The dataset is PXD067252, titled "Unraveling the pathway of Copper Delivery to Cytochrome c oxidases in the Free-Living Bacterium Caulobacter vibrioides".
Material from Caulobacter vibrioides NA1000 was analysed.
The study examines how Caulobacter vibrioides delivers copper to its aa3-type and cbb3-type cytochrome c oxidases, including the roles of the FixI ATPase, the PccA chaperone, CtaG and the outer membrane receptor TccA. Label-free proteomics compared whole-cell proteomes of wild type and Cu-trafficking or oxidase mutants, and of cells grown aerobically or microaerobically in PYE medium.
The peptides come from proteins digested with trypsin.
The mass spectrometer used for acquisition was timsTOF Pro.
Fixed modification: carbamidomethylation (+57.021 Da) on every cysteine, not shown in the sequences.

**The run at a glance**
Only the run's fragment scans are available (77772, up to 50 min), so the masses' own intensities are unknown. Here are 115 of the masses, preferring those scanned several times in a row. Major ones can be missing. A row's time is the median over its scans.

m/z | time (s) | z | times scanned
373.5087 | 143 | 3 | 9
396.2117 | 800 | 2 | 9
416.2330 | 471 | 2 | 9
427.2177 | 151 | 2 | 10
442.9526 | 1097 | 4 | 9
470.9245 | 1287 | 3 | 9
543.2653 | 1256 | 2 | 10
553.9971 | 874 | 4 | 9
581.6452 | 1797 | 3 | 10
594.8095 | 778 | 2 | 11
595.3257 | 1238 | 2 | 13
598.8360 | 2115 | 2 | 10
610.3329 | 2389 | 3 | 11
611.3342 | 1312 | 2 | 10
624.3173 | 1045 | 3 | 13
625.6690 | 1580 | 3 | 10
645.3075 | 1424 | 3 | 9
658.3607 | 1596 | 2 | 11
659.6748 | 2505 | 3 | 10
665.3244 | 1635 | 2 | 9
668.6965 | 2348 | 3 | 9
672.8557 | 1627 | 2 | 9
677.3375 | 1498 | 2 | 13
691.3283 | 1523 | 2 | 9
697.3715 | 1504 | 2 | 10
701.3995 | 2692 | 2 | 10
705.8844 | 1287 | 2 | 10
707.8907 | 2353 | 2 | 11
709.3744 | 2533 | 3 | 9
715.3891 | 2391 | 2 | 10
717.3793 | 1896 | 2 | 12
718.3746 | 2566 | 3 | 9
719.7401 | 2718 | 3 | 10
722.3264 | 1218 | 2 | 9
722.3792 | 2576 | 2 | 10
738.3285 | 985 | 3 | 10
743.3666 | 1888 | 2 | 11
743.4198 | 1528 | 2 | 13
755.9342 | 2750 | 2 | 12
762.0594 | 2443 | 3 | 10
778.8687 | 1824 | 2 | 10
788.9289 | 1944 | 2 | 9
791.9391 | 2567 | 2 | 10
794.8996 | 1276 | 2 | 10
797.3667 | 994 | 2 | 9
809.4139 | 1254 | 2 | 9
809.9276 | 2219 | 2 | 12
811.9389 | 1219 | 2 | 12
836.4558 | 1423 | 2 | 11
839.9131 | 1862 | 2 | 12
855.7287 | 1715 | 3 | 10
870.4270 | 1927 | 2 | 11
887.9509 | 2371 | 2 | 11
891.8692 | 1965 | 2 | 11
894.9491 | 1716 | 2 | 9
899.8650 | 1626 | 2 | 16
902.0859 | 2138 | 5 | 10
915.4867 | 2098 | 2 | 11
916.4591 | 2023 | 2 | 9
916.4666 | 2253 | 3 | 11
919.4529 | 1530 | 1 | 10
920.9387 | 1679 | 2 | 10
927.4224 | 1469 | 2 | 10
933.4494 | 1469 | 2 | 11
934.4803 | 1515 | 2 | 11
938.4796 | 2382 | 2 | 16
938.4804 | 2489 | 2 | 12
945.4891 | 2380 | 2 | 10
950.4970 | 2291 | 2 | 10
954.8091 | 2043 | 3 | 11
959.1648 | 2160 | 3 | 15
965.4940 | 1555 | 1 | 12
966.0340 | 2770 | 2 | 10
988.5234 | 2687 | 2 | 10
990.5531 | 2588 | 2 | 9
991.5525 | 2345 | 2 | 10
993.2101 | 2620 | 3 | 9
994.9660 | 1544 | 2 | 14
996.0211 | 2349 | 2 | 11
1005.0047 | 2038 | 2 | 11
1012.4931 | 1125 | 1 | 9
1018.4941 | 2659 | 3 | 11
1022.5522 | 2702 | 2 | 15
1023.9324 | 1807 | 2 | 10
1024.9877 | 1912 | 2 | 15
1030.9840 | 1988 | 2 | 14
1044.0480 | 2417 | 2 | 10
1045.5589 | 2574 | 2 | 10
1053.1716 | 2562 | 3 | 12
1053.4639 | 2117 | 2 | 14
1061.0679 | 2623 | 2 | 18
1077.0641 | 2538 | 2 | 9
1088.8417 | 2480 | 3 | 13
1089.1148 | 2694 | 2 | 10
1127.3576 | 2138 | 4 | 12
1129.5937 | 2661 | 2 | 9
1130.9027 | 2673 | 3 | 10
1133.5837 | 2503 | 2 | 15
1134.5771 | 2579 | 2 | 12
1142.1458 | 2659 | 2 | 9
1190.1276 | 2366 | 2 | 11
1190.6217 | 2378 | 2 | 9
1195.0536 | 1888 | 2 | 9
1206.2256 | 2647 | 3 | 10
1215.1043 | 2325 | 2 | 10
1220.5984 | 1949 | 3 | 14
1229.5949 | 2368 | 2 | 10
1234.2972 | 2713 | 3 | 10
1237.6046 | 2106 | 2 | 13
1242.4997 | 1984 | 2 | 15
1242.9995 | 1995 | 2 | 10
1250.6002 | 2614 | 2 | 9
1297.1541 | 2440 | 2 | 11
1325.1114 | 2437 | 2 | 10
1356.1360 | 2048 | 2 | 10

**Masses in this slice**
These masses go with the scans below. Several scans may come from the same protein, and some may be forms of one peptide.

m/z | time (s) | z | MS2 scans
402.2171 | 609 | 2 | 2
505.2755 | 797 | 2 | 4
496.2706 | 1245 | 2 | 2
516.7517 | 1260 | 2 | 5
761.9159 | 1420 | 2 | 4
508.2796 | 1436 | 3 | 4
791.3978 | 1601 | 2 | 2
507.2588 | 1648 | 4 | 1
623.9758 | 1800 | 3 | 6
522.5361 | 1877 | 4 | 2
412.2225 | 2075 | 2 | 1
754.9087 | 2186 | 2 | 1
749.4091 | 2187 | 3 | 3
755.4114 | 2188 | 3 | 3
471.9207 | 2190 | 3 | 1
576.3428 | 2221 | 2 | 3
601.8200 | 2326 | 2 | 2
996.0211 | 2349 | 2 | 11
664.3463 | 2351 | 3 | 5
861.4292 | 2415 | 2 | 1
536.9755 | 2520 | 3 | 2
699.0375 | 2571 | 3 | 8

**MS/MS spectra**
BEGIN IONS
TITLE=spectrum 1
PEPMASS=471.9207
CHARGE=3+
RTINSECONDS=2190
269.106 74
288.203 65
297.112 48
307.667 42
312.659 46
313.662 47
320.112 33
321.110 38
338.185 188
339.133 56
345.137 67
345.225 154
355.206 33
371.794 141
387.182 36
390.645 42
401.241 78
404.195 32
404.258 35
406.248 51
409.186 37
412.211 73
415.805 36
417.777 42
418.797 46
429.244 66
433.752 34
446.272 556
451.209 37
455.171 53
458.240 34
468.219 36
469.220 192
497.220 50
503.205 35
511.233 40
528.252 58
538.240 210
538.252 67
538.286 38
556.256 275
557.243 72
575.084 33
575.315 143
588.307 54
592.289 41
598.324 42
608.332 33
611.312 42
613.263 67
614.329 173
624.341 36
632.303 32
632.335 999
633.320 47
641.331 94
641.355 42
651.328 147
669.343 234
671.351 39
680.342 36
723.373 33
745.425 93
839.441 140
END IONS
Call: SIHMSLLGETGLR, probability 0.99
From: Probable glycine dehydrogenase (decarboxylating) subunit 1 (gcvPA, B8H4V4)
Marked peaks:
288.203: y2
345.225: y3
446.272: y4
575.315: y5
632.335: y6
745.425: y7
338.185: b3
469.220: b4
556.256: b5
669.343: b6
839.441: b8
429.244: y4-NH3
614.329: y6-H2O
307.667: y6-H2O^2
598.324: y11-H2O^2
451.209: b4-H2O
538.240: b5-H2O
651.328: b6-H2O
611.312: b12-H2O^2
269.106: internal HM

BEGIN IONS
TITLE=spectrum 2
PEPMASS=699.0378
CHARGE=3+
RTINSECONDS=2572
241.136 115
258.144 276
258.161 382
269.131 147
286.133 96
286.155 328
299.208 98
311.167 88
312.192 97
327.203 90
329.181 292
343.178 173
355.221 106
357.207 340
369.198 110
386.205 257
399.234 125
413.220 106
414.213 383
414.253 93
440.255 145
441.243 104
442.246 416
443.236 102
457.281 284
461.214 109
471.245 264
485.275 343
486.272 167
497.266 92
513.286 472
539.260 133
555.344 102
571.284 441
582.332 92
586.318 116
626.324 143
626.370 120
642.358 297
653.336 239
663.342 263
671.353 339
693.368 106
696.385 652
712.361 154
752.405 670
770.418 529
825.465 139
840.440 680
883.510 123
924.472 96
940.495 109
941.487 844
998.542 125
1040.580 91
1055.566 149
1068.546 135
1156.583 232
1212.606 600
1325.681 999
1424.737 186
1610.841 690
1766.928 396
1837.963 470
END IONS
Call: TGVAGVWVIGDVTSGPMLAHK, probability 0.99
From: Dihydrolipoyl dehydrogenase (CCNA_00346, A0A0H3C3C8)
Marked peaks:
696.385: y6
840.440: y8
941.487: y9
471.245: y9^2
1212.606: y12
1325.681: y13
663.342: y13^2
1424.737: y14
1610.841: y15
1766.928: y17
1837.963: y18
258.144: b3
329.181: b4
386.205: b5
485.275: b6
671.353: b7
770.418: b8
883.510: b9
1055.566: b11
924.472: y9-NH3
311.167: b4-H2O
653.336: b7-H2O
752.405: b8-H2O
457.281: a6
693.368: precursor-NH3^3
258.161: internal VW-CO
286.155: internal VW
327.203: internal VAGV
343.178: internal GVW
413.220: internal PMLA
414.213: internal AGVW
442.246: internal GVWV

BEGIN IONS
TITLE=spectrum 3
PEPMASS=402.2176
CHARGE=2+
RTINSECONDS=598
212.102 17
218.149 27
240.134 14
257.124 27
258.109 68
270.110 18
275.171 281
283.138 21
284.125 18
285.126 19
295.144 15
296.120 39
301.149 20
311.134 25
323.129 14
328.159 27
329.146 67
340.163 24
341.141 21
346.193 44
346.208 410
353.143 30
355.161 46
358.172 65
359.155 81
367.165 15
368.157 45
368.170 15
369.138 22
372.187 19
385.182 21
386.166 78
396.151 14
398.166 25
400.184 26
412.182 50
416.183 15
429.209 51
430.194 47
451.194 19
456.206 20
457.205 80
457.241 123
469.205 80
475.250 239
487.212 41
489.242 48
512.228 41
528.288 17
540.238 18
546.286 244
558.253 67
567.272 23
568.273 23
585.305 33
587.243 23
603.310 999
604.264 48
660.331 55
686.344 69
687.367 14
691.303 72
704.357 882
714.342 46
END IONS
Call: VTGAEAGAK, probability 0.99
From: Dihydrolipoyl dehydrogenase (CCNA_00346, A0A0H3C3C8)
Marked peaks:
218.149: y2
275.171: y3
346.208: y4
475.250: y5
546.286: y6
603.310: y7
704.357: y8
457.241: y5-H2O
686.344: y8-H2O
240.134: b3-H2O
568.273: b7-H2O
258.109: internal GAE
329.146: internal GAEA
359.155: internal TGAE

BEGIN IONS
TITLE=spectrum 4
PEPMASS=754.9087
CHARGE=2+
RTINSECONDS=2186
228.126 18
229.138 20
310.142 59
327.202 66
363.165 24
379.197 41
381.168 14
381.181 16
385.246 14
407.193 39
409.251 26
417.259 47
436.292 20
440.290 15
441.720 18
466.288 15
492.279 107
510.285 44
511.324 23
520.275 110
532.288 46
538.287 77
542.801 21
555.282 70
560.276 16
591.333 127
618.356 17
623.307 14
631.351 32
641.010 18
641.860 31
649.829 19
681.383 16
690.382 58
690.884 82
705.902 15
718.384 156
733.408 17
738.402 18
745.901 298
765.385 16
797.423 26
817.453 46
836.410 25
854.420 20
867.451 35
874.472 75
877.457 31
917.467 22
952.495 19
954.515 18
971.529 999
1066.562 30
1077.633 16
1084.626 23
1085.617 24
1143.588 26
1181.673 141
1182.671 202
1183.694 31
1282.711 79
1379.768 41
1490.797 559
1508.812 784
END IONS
Call: EPTPLPGVSVDNKR, probability 0.99
From: Dihydrolipoyl dehydrogenase (CCNA_00346, A0A0H3C3C8)
Marked peaks:
417.259: y3
532.288: y4
631.351: y5
718.384: y6
817.453: y7
874.472: y8
971.529: y9
1084.626: y10
542.801: y10^2
1181.673: y11
591.333: y11^2
1282.711: y12
641.860: y12^2
1379.768: y13
690.382: y13^2
538.287: b5
954.515: y9-NH3
681.383: y13-H2O^2
310.142: b3-H2O
407.193: b4-H2O
520.275: b5-H2O
745.901: precursor-H2O^2
1508.812: precursor
690.884: y13^2+i
1182.671: y11+i

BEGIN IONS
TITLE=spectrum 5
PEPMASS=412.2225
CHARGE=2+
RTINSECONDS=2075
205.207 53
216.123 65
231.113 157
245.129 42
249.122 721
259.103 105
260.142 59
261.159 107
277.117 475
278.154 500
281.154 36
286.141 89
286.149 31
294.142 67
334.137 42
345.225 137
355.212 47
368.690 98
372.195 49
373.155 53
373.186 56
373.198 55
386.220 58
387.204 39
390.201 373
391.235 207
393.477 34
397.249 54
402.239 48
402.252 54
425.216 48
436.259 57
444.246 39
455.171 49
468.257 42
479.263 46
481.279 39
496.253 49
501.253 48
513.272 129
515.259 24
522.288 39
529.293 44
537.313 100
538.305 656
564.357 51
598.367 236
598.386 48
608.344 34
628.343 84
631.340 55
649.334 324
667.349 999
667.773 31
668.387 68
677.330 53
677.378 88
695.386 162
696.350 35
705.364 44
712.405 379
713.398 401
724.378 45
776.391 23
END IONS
Call: GVEFLMK, probability 0.99
From: Dihydrolipoyl dehydrogenase (CCNA_00346, A0A0H3C3C8)
Marked peaks:
278.154: y2
391.235: y3
538.305: y4
667.349: y5
286.141: b3
677.330: b6
260.142: y2-H2O
649.334: y5-H2O
390.201: internal EFL

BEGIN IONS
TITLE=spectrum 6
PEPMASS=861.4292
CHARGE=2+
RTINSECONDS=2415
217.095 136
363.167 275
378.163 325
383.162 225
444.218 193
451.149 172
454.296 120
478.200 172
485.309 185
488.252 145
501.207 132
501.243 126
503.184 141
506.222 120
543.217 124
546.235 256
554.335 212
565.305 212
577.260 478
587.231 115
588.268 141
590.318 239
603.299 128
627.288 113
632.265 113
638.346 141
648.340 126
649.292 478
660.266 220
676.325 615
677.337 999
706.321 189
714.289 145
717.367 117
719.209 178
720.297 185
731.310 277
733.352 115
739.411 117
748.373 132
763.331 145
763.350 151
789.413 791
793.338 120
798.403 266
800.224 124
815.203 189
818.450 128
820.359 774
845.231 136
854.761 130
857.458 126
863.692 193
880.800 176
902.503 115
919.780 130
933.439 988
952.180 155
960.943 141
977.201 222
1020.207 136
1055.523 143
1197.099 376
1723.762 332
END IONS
Call: AQYDVVIIGGGPGGYNAA, probability 0.99
From: Dihydrolipoyl dehydrogenase (CCNA_00346, A0A0H3C3C8)
Marked peaks:
649.292: y7
706.321: y8
763.331: y9
820.359: y10
933.439: y11
363.167: b3
478.200: b4
577.260: b5
676.325: b6
789.413: b7
902.503: b8
632.265: y7-NH3
378.163: internal YDV
506.222: internal QYDV

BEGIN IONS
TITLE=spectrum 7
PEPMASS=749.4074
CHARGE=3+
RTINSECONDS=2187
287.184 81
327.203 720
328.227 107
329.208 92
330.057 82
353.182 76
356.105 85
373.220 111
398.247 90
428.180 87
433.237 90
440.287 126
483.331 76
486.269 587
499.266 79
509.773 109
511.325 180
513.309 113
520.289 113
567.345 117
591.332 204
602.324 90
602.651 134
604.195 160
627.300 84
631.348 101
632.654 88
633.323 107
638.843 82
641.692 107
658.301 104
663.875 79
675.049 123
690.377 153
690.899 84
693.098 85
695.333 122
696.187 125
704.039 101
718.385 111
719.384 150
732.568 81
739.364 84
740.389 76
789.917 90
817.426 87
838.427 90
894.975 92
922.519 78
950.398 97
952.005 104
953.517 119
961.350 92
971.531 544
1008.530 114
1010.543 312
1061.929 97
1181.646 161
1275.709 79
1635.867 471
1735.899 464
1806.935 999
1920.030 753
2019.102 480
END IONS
Call: NIVIAT(-18.01)GSEPTPLPGVSVDNKR, probability 0.15 / NIVIATGS(-18.01)EPTPLPGVSVDNKR, probability 0.15 / NIVIATGSE(-18.01)PTPLPGVSVDNKR, probability 0.05 / none of these, probability 0.65
The fragments leave the site open.
From: Dihydrolipoyl dehydrogenase (CCNA_00346, A0A0H3C3C8), if the peptide is right
Marked peaks for the leading candidate:
631.348: y5
718.385: y6
971.531: y9
486.269: y9^2
1181.646: y11
591.332: y11^2
690.377: y13^2
1735.899: y17
1806.935: y18
1920.030: y19
2019.102: y20
327.203: b3
440.287: b4
511.325: b5
1275.709: b13
953.517: y9-H2O
789.917: y15-NH3^2
894.975: y18-H2O^2
952.005: y19-NH3^2
483.331: a5

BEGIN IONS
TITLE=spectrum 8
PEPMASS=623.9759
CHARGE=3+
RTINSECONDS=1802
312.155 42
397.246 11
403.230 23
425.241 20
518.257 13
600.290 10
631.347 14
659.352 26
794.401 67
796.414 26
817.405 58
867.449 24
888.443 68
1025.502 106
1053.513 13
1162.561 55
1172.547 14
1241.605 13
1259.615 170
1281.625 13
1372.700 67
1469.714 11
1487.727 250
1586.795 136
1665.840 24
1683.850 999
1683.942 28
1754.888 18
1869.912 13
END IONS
Call: DAPVDLPHHAGELDVER, probability 0.99
From: Probable glycine dehydrogenase (decarboxylating) subunit 1 (gcvPA, B8H4V4)
Marked peaks:
403.230: y3
518.257: y4
631.347: y5
817.405: y7
888.443: y8
1025.502: y9
1162.561: y10
1259.615: y11
1372.700: y12
1487.727: y13
1586.795: y14
1683.850: y15
1754.888: y16
1053.513: b10
1241.605: y11-H2O
1469.714: y13-H2O
1665.840: y15-H2O
1869.912: precursor
312.155: internal PVD
425.241: internal PVDL
659.352: internal PVDLPH

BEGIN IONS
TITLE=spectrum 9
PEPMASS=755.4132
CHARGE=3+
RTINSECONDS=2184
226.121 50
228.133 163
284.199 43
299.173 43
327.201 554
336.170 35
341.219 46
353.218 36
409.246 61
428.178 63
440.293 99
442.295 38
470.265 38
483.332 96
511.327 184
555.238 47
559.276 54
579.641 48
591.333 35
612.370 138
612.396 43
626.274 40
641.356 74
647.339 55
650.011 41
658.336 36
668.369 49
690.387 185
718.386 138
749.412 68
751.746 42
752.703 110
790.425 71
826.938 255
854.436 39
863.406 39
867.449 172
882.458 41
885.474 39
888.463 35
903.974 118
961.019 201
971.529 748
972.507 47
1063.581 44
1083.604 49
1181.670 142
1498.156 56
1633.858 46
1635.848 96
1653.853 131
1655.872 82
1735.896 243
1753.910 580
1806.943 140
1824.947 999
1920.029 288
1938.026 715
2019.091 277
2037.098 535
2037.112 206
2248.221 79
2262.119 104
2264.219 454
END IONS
Relative to scan 4, the neutral mass is about 755.41 Da heavier. Recurring here: that scan's y6, y9, y11, y11^2 and y13^2.
Call: NIVIATGSEPTPLPGVSVDNKR, probability 0.90
From: Dihydrolipoyl dehydrogenase (CCNA_00346, A0A0H3C3C8)
Marked peaks:
718.386: y6
971.529: y9
1181.670: y11
591.333: y11^2
690.387: y13^2
826.938: y16^2
1753.910: y17
1824.947: y18
1938.026: y19
2037.098: y20
228.133: b2
327.201: b3
440.293: b4
511.327: b5
612.370: b6
885.474: b9
1633.858: b17
1635.848: y16-NH3
1735.896: y17-H2O
1806.943: y18-H2O
903.974: y18-H2O^2
1920.029: y19-H2O
961.019: y19-NH3^2
2019.091: y20-H2O
867.449: b9-H2O
483.332: a5
749.412: precursor-H2O^3
2264.219: precursor
284.199: internal VIA
409.246: internal PTPL

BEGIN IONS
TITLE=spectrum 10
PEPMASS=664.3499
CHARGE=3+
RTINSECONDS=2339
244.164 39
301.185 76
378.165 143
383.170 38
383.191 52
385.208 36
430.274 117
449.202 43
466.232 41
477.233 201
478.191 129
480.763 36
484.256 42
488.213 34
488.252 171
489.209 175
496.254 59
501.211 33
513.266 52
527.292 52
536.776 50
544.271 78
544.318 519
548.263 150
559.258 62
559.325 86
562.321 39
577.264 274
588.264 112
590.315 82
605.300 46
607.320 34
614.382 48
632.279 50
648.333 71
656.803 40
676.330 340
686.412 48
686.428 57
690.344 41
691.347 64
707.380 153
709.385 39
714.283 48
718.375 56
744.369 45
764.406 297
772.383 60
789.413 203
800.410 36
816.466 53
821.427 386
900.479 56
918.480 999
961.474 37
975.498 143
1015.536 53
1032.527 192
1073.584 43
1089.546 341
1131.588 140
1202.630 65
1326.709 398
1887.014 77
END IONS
Compared with scan 6, the neutral mass is about 269.18 Da heavier. Recurring here: that scan's b4, b5, b6 and b7. Shifted by that mass: scan 6's y7 to 918.480 (y9 here), y8 to 975.498 (y10 here), y9 to 1032.527 (y11 here), y10 to 1089.546 (y12 here), y11 to 1202.630 (y13 here).
Call: AQYDVVIIGGGPGGYNAAIR, probability 0.99
From: Dihydrolipoyl dehydrogenase (CCNA_00346, A0A0H3C3C8)
Marked peaks:
430.274: y4
544.318: y5
707.380: y6
764.406: y7
821.427: y8
918.480: y9
975.498: y10
488.252: y10^2
1032.527: y11
1089.546: y12
1202.630: y13
478.191: b4
577.264: b5
676.330: b6
789.413: b7
527.292: y5-NH3
690.344: y6-NH3
559.258: b5-H2O
772.383: b7-NH3
648.333: a6
378.165: internal YDV
477.233: internal YDVV
489.209: internal PGGYN

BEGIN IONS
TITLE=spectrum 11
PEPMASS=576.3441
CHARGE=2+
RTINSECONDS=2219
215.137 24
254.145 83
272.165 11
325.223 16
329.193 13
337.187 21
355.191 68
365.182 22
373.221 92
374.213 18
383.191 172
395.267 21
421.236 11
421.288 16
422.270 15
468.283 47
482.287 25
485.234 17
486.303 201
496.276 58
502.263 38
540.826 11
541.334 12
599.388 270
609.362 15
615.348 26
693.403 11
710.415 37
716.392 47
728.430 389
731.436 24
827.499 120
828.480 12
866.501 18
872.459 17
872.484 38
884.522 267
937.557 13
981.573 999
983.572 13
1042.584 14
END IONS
Call: AVPGVEILTPR, probability 0.99
From: Probable glycine dehydrogenase (decarboxylating) subunit 1 (gcvPA, B8H4V4)
Marked peaks:
373.221: y3
486.303: y4
599.388: y5
728.430: y6
827.499: y7
884.522: y8
981.573: y9
540.826: y10^2
710.415: y6-H2O
482.287: y9-H2O^2
215.137: internal LT
383.191: internal PGVE
496.276: internal PGVEI
609.362: internal PGVEIL

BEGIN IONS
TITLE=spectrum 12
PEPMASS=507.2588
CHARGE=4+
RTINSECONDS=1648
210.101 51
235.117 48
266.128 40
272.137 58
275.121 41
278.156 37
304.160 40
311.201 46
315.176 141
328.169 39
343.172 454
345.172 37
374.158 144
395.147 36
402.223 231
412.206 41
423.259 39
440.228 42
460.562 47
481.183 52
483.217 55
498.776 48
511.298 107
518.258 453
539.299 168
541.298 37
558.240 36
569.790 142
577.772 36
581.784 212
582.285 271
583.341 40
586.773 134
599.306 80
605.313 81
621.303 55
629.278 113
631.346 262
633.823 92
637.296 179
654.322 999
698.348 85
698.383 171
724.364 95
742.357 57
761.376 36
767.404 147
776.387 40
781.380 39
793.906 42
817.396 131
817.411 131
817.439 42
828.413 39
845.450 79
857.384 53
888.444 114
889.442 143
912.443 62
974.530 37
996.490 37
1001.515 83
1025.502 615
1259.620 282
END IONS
Relative to scan 8, this peptide measures about 156.10 Da heavier. The peaks in common include scan 8's y4, y5, y7, y8, y9 and y11.
Call: RDAPVDLPHHAGELDVER, probability 0.99
From: Probable glycine dehydrogenase (decarboxylating) subunit 1 (gcvPA, B8H4V4)
Marked peaks:
304.160: y2
518.258: y4
631.346: y5
817.411: y7
888.444: y8
1025.502: y9
581.784: y10^2
1259.620: y11
793.906: y14^2
272.137: b2
343.172: b3
440.228: b4
539.299: b5
654.322: b6
767.404: b7
1001.515: b9
569.790: b10^2
605.313: b11^2
633.823: b12^2
698.348: b13^2
621.303: y11-H2O^2
637.296: b6-NH3
315.176: a3
511.298: a5
266.128: internal HAG
629.278: internal PHHAGE
582.285: y10^2+i

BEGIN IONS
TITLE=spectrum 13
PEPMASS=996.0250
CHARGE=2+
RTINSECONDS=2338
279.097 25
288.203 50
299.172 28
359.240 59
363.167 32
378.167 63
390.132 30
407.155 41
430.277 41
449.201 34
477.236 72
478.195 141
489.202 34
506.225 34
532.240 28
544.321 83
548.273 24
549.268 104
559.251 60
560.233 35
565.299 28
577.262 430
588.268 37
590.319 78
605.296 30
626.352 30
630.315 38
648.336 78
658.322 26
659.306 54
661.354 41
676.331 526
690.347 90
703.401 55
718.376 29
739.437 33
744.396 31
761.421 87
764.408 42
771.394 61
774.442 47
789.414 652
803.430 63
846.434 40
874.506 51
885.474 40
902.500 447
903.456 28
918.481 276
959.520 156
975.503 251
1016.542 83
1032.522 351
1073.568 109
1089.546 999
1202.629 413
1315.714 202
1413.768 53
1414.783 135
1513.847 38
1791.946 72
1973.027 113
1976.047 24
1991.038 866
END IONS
Same neutral mass as scan 10, at another charge and at about the same time. Shared peaks include that scan's y4, y5, y7, y9, y10, y11, y12 and y13.
Call: AQYDVVIIGGGPGGYNAAIR, probability 0.99
From: Dihydrolipoyl dehydrogenase (CCNA_00346, A0A0H3C3C8)
Marked peaks:
288.203: y2
359.240: y3
430.277: y4
544.321: y5
764.408: y7
918.481: y9
975.503: y10
1032.522: y11
1089.546: y12
1202.629: y13
1315.714: y14
1414.783: y15
1513.847: y16
1791.946: y18
363.167: b3
478.195: b4
577.262: b5
676.331: b6
789.414: b7
902.500: b8
959.520: b9
1016.542: b10
1073.568: b11
559.251: b5-H2O
560.233: b5-NH3
658.322: b6-H2O
659.306: b6-NH3
885.474: b8-NH3
549.268: a5
648.336: a6
761.421: a7
874.506: a8
1991.038: precursor
279.097: internal YD
378.167: internal YDV
407.155: internal QYD
477.236: internal YDVV
506.225: internal QYDV

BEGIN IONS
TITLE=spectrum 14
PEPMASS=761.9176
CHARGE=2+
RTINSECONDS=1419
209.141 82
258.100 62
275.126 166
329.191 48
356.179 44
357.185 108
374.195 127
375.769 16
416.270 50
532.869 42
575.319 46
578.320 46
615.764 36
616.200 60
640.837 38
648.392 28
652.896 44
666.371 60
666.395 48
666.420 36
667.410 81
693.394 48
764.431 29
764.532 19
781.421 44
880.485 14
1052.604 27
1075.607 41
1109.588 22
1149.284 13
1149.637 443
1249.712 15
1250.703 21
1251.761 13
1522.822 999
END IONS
Call: HHVPATVDHIIQR, probability 0.99
From: Probable glycine dehydrogenase (decarboxylating) subunit 1 (gcvPA, B8H4V4)
Marked peaks:
666.395: y5
781.421: y6
880.485: y7
1052.604: y9
1149.637: y10
575.319: y10^2
693.394: y12^2
275.126: b2
374.195: b3
356.179: b3-H2O
1522.822: precursor

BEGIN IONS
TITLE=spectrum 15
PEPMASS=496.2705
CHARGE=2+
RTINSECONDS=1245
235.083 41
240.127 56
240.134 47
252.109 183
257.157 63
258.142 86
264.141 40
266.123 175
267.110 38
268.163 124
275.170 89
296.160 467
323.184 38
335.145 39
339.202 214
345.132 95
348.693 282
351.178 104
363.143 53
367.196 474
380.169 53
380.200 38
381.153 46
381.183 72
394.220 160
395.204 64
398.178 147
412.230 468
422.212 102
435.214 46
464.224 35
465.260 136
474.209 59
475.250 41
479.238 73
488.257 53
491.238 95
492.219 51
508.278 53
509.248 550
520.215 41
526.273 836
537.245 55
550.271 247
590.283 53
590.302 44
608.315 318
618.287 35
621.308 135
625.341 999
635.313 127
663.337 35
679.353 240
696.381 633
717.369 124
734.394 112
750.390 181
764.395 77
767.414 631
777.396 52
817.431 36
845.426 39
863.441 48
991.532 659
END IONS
Call: (-17.03)-QLAAVNHQK, probability 0.99
From: Probable glycine dehydrogenase (decarboxylating) subunit 1 (gcvPA, B8H4V4)
Marked peaks:
275.170: y2
412.230: y3
526.273: y4
625.341: y5
696.381: y6
348.693: y6^2
767.414: y7
296.160: b3
367.196: b4
717.369: b7
845.426: b8
258.142: y2-NH3
394.220: y3-H2O
395.204: y3-NH3
509.248: y4-NH3
608.315: y5-NH3
679.353: y6-NH3
750.390: y7-NH3
268.163: a3
339.202: a4
817.431: a8
991.532: precursor
252.109: internal NH
266.123: internal HQ
351.178: internal VNH
380.169: internal NHQ
422.212: internal AVNH
479.238: internal VNHQ

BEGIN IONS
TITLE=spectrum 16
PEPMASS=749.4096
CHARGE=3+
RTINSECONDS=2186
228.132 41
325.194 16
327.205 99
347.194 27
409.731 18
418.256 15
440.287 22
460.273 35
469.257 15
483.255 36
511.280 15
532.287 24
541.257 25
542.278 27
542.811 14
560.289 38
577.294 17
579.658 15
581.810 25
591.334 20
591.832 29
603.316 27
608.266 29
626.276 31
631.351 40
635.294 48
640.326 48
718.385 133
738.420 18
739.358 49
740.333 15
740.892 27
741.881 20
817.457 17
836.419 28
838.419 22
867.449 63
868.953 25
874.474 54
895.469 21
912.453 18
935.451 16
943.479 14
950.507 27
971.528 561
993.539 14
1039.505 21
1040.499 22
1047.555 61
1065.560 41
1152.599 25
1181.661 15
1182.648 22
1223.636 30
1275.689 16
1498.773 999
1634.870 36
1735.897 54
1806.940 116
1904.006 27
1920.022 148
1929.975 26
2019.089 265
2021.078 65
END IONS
Call: NIVIATGSEPT(-18.01)PLPGVSVDNKR, probability 0.30 / NIVIATGS(-18.01)EPTPLPGVSVDNKR, probability 0.30 / NIVIAT(-18.01)GSEPTPLPGVSVDNKR, probability 0.15 / NIVIATGSE(-18.01)PTPLPGVSVDNKR, probability 0.10
The fragments leave the site open.
From: Dihydrolipoyl dehydrogenase (CCNA_00346, A0A0H3C3C8)
Marked peaks for the leading candidate:
532.287: y4
631.351: y5
718.385: y6
817.457: y7
874.474: y8
971.528: y9
542.811: y10^2
1181.661: y11
591.334: y11^2
1634.870: y16
1735.897: y17
1806.940: y18
1920.022: y19
2019.089: y20
228.132: b2
327.205: b3
440.287: b4
1065.560: b11
1275.689: b13
895.469: y18-NH3^2
738.420: b8-H2O
867.449: b9-H2O
1047.555: b11-H2O
591.832: y11^2+i

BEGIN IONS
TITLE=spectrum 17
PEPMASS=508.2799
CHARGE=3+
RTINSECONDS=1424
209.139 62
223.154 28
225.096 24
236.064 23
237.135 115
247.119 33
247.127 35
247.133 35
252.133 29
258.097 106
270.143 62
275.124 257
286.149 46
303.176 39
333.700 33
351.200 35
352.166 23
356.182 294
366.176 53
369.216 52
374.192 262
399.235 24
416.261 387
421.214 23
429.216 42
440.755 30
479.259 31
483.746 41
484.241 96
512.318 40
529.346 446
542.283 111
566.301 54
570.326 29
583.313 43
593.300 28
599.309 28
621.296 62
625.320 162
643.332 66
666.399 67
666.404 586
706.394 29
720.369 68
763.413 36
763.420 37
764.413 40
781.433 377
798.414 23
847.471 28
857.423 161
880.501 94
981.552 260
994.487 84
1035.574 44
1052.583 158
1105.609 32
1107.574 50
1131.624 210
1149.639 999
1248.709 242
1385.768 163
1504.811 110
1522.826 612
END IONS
The same neutral mass as scan 14, at another charge and at about the same time. Shared peaks include that scan's b2, b3, y5, y6, y7, y9 and y10.
Call: HHVPATVDHIIQR, probability 0.99
From: Probable glycine dehydrogenase (decarboxylating) subunit 1 (gcvPA, B8H4V4)
Marked peaks:
303.176: y2
416.261: y3
529.346: y4
666.404: y5
781.433: y6
880.501: y7
440.755: y7^2
981.552: y8
1052.583: y9
1149.639: y10
1248.709: y11
1385.768: y12
275.124: b2
374.192: b3
542.283: b5
643.332: b6
857.423: b8
429.216: b8^2
994.487: b9
1107.574: b10
286.149: y2-NH3
399.235: y3-NH3
512.318: y4-NH3
763.420: y6-H2O
764.413: y6-NH3
1035.574: y9-NH3
1131.624: y10-H2O
356.182: b3-H2O
625.320: b6-H2O
247.133: a2
1522.826: precursor
209.139: internal HV-CO
237.135: internal HV
252.133: internal PAT-H2O
270.143: internal PAT
366.176: internal DHI
369.216: internal VPAT
479.259: internal DHII
484.241: internal PATVD
621.296: internal PATVDH

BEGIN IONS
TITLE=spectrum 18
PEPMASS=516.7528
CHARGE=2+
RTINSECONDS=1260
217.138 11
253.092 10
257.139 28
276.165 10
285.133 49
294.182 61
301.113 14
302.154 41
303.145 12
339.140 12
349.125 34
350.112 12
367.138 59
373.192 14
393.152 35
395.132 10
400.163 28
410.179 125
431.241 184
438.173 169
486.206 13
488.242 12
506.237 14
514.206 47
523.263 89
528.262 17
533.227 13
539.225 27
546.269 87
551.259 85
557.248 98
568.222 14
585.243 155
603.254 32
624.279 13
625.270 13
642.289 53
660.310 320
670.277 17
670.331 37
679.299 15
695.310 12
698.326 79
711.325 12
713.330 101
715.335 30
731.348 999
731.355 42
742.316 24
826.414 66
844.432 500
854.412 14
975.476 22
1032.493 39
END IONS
Call: GMIANDHFK, probability 0.99
From: Dihydrolipoyl dehydrogenase (CCNA_00346, A0A0H3C3C8)
Marked peaks:
294.182: y2
431.241: y3
546.269: y4
660.310: y5
731.348: y6
844.432: y7
975.476: y8
488.242: y8^2
302.154: b3
373.192: b4
528.262: y4-H2O
713.330: y6-H2O
826.414: y7-H2O
585.243: b6-NH3
1032.493: precursor
253.092: internal DH
257.139: internal HF-CO
285.133: internal HF
301.113: internal AND
367.138: internal NDH
400.163: internal DHF
438.173: internal ANDH
514.206: internal NDHF

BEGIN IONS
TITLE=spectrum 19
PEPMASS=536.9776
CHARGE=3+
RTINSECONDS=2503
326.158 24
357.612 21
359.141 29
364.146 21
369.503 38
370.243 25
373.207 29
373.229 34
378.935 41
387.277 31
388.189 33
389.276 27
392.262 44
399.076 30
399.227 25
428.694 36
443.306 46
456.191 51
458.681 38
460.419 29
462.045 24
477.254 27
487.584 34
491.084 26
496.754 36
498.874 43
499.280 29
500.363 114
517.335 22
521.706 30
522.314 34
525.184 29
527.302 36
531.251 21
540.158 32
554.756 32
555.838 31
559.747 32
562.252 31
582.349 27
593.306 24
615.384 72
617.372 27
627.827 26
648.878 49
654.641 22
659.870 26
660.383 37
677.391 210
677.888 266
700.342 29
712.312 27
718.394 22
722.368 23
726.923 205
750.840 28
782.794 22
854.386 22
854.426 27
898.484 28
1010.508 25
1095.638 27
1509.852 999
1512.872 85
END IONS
Call: VGVGWRPIEDILVR, probability 0.99
From: TonB-dependent outer membrane receptor (CCNA_01695, A0A0H3C771)
Marked peaks:
387.277: y3
500.363: y4
615.384: y5
555.838: y9^2
648.878: y10^2
677.391: y11^2
726.923: y12^2
1509.852: y13
370.243: y3-NH3
659.870: b12-NH3^2
499.280: internal VGWR
677.888: y11^2+i

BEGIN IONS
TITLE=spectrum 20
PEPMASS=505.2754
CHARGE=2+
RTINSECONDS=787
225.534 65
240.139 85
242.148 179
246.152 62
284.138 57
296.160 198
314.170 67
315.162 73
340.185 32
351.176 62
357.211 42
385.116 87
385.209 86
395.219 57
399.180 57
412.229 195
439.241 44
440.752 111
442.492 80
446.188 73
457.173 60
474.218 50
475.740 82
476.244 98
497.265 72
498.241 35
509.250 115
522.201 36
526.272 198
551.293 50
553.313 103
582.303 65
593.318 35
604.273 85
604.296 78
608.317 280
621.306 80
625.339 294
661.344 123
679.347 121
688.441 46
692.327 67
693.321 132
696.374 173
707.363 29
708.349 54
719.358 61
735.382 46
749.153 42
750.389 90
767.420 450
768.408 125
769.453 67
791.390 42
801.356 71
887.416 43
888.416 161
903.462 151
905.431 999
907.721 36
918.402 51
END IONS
Relative to scan 15, the neutral mass is about 18.01 Da heavier. Shared peaks include that scan's y3, y4, y5, y6 and y7. Moved by the same mass: that scan's b3 to 314.170, b4 to 385.209, b7 to 735.382.
Call: Q(+0.98)LAAVNHQK, probability 0.99
From: Probable glycine dehydrogenase (decarboxylating) subunit 1 (gcvPA, B8H4V4)
Marked peaks:
412.229: y3
526.272: y4
625.339: y5
696.374: y6
767.420: y7
440.752: y8^2
314.170: b3
385.209: b4
735.382: b7
509.250: y4-NH3
608.317: y5-NH3
679.347: y6-NH3
750.389: y7-NH3
296.160: b3-H2O
357.211: a4
242.148: internal AAV
351.176: internal VNH

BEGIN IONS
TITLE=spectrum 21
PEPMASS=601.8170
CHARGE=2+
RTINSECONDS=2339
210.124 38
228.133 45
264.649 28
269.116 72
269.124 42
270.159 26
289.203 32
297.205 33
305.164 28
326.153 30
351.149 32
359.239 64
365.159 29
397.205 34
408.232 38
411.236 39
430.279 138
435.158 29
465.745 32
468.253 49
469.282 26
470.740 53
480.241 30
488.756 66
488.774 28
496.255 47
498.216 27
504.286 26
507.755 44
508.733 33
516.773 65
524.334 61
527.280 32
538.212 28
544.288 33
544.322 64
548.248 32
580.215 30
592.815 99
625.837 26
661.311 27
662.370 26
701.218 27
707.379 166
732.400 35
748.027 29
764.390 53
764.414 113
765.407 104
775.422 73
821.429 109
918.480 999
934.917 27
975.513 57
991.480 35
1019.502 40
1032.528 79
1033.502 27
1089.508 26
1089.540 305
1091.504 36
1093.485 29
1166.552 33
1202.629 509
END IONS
Compared with scan 10, the neutral mass is about 788.41 Da lighter. Shared peaks include that scan's y5, y6, y7, y8, y9, y10, y11 and y12.
Call: IGGGPGGYNAAIR, probability 0.99
From: Dihydrolipoyl dehydrogenase (CCNA_00346, A0A0H3C3C8)
Marked peaks:
359.239: y3
430.279: y4
544.322: y5
707.379: y6
764.414: y7
821.429: y8
918.480: y9
975.513: y10
1032.528: y11
516.773: y11^2
1089.540: y12
228.133: b3
496.255: b7
210.124: b3-H2O
592.815: precursor-H2O^2
1202.629: precursor
269.124: internal GGGP

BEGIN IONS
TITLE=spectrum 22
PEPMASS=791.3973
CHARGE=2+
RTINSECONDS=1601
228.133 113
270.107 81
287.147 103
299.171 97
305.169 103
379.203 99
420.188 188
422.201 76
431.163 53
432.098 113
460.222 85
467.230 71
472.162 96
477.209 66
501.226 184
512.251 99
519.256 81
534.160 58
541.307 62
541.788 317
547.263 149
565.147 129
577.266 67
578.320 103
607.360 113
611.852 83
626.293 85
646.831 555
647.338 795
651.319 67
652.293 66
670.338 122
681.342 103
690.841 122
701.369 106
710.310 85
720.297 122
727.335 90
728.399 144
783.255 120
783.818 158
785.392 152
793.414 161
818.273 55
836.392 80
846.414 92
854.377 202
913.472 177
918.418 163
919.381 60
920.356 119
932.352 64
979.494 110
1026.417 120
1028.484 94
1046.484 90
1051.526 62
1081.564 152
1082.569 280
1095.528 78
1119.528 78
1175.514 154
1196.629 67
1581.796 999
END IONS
Call: TTSPNPAGGAPIVDER, probability 0.90
From: TonB-dependent outer membrane receptor (CCNA_01695, A0A0H3C771)
Marked peaks:
728.399: y6
913.472: y9
1081.564: y11
646.831: y13^2
501.226: b5
681.342: y14-H2O^2
651.319: b7-H2O
652.293: b7-NH3
836.392: b10-H2O
647.338: y13^2+i

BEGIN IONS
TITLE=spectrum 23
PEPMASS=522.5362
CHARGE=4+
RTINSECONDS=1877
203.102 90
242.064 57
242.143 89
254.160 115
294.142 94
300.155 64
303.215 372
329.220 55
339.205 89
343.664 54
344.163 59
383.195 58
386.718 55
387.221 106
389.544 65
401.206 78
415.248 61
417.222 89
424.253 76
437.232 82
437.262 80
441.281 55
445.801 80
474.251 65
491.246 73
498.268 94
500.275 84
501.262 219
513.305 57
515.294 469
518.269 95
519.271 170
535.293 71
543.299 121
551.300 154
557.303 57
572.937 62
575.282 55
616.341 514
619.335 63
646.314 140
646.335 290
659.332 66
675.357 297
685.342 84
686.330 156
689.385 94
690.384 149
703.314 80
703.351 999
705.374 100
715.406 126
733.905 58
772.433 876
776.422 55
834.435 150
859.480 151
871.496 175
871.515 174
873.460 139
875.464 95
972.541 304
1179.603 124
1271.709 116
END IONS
Call: RPYTQGLGLETVGVTPDKR, probability 0.99
From: Dihydrolipoyl dehydrogenase (CCNA_00346, A0A0H3C3C8)
Marked peaks:
303.215: y2
515.294: y4
616.341: y5
715.406: y6
772.433: y7
386.718: y7^2
871.496: y8
972.541: y9
551.300: y10^2
1271.709: y12
254.160: b2
417.222: b3
518.269: b4
646.335: b5
703.351: b6
873.460: b8
437.232: b8^2
498.268: y4-NH3
300.155: y5-NH3^2
776.422: y15-H2O^2
685.342: b6-H2O
686.330: b6-NH3
343.664: b6-NH3^2
675.357: a6

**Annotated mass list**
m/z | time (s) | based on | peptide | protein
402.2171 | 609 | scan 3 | VTGAEAGAK | Dihydrolipoyl dehydrogenase (A0A0H3C3C8)
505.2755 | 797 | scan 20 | Q(+0.98)LAAVNHQK | gcvPA
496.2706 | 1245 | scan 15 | (-17.03)-QLAAVNHQK | gcvPA
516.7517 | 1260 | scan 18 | GMIANDHFK | Dihydrolipoyl dehydrogenase (A0A0H3C3C8)
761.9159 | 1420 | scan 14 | HHVPATVDHIIQR | gcvPA
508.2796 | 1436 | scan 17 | HHVPATVDHIIQR | gcvPA
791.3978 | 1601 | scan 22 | TTSPNPAGGAPIVDER | TonB-dependent outer membrane receptor (A0A0H3C771)
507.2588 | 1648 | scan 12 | RDAPVDLPHHAGELDVER | gcvPA
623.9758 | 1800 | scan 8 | DAPVDLPHHAGELDVER | gcvPA
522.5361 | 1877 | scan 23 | RPYTQGLGLETVGVTPDKR | Dihydrolipoyl dehydrogenase (A0A0H3C3C8)
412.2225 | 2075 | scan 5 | GVEFLMK | Dihydrolipoyl dehydrogenase (A0A0H3C3C8)
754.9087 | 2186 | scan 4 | EPTPLPGVSVDNKR | Dihydrolipoyl dehydrogenase (A0A0H3C3C8)
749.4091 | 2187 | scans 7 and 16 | NIVIATGSEPT(-18.01)PLPGVSVDNKR (site uncertain) | Dihydrolipoyl dehydrogenase (A0A0H3C3C8)
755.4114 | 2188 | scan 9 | NIVIATGSEPTPLPGVSVDNKR | Dihydrolipoyl dehydrogenase (A0A0H3C3C8)
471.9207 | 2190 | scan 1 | SIHMSLLGETGLR | gcvPA
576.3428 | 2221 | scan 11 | AVPGVEILTPR | gcvPA
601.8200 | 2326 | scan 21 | IGGGPGGYNAAIR | Dihydrolipoyl dehydrogenase (A0A0H3C3C8)
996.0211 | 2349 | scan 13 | AQYDVVIIGGGPGGYNAAIR | Dihydrolipoyl dehydrogenase (A0A0H3C3C8)
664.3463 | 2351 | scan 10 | AQYDVVIIGGGPGGYNAAIR | Dihydrolipoyl dehydrogenase (A0A0H3C3C8)
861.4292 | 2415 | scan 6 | AQYDVVIIGGGPGGYNAA | Dihydrolipoyl dehydrogenase (A0A0H3C3C8)
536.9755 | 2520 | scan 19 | VGVGWRPIEDILVR | TonB-dependent outer membrane receptor (A0A0H3C771)
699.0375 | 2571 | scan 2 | TGVAGVWVIGDVTSGPMLAHK | Dihydrolipoyl dehydrogenase (A0A0H3C3C8)

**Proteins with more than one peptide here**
- Scans 1, 8, 11, 12, 14, 15, 17 and 20: 6 peptides of Probable glycine dehydrogenase (decarboxylating) subunit 1 (gcvPA, B8H4V4). These scans cover residues 36-53, 79-91, 337-358 and 368-378 of its 448 residues.
- Scans 2, 3, 4, 5, 6, 9, 10, 13, 16, 18, 21 and 23: 10 peptides of Dihydrolipoyl dehydrogenase (CCNA_00346, A0A0H3C3C8). These scans cover residues 2-21, 98-104, 139-160, 238-246 and 275-323 of its 466 residues. Scan 7 may belong here too.
- Scans 19 and 22: 2 peptides of TonB-dependent outer membrane receptor (CCNA_01695, A0A0H3C771). These scans cover residues 640-653 and 840-855 of its 970 residues.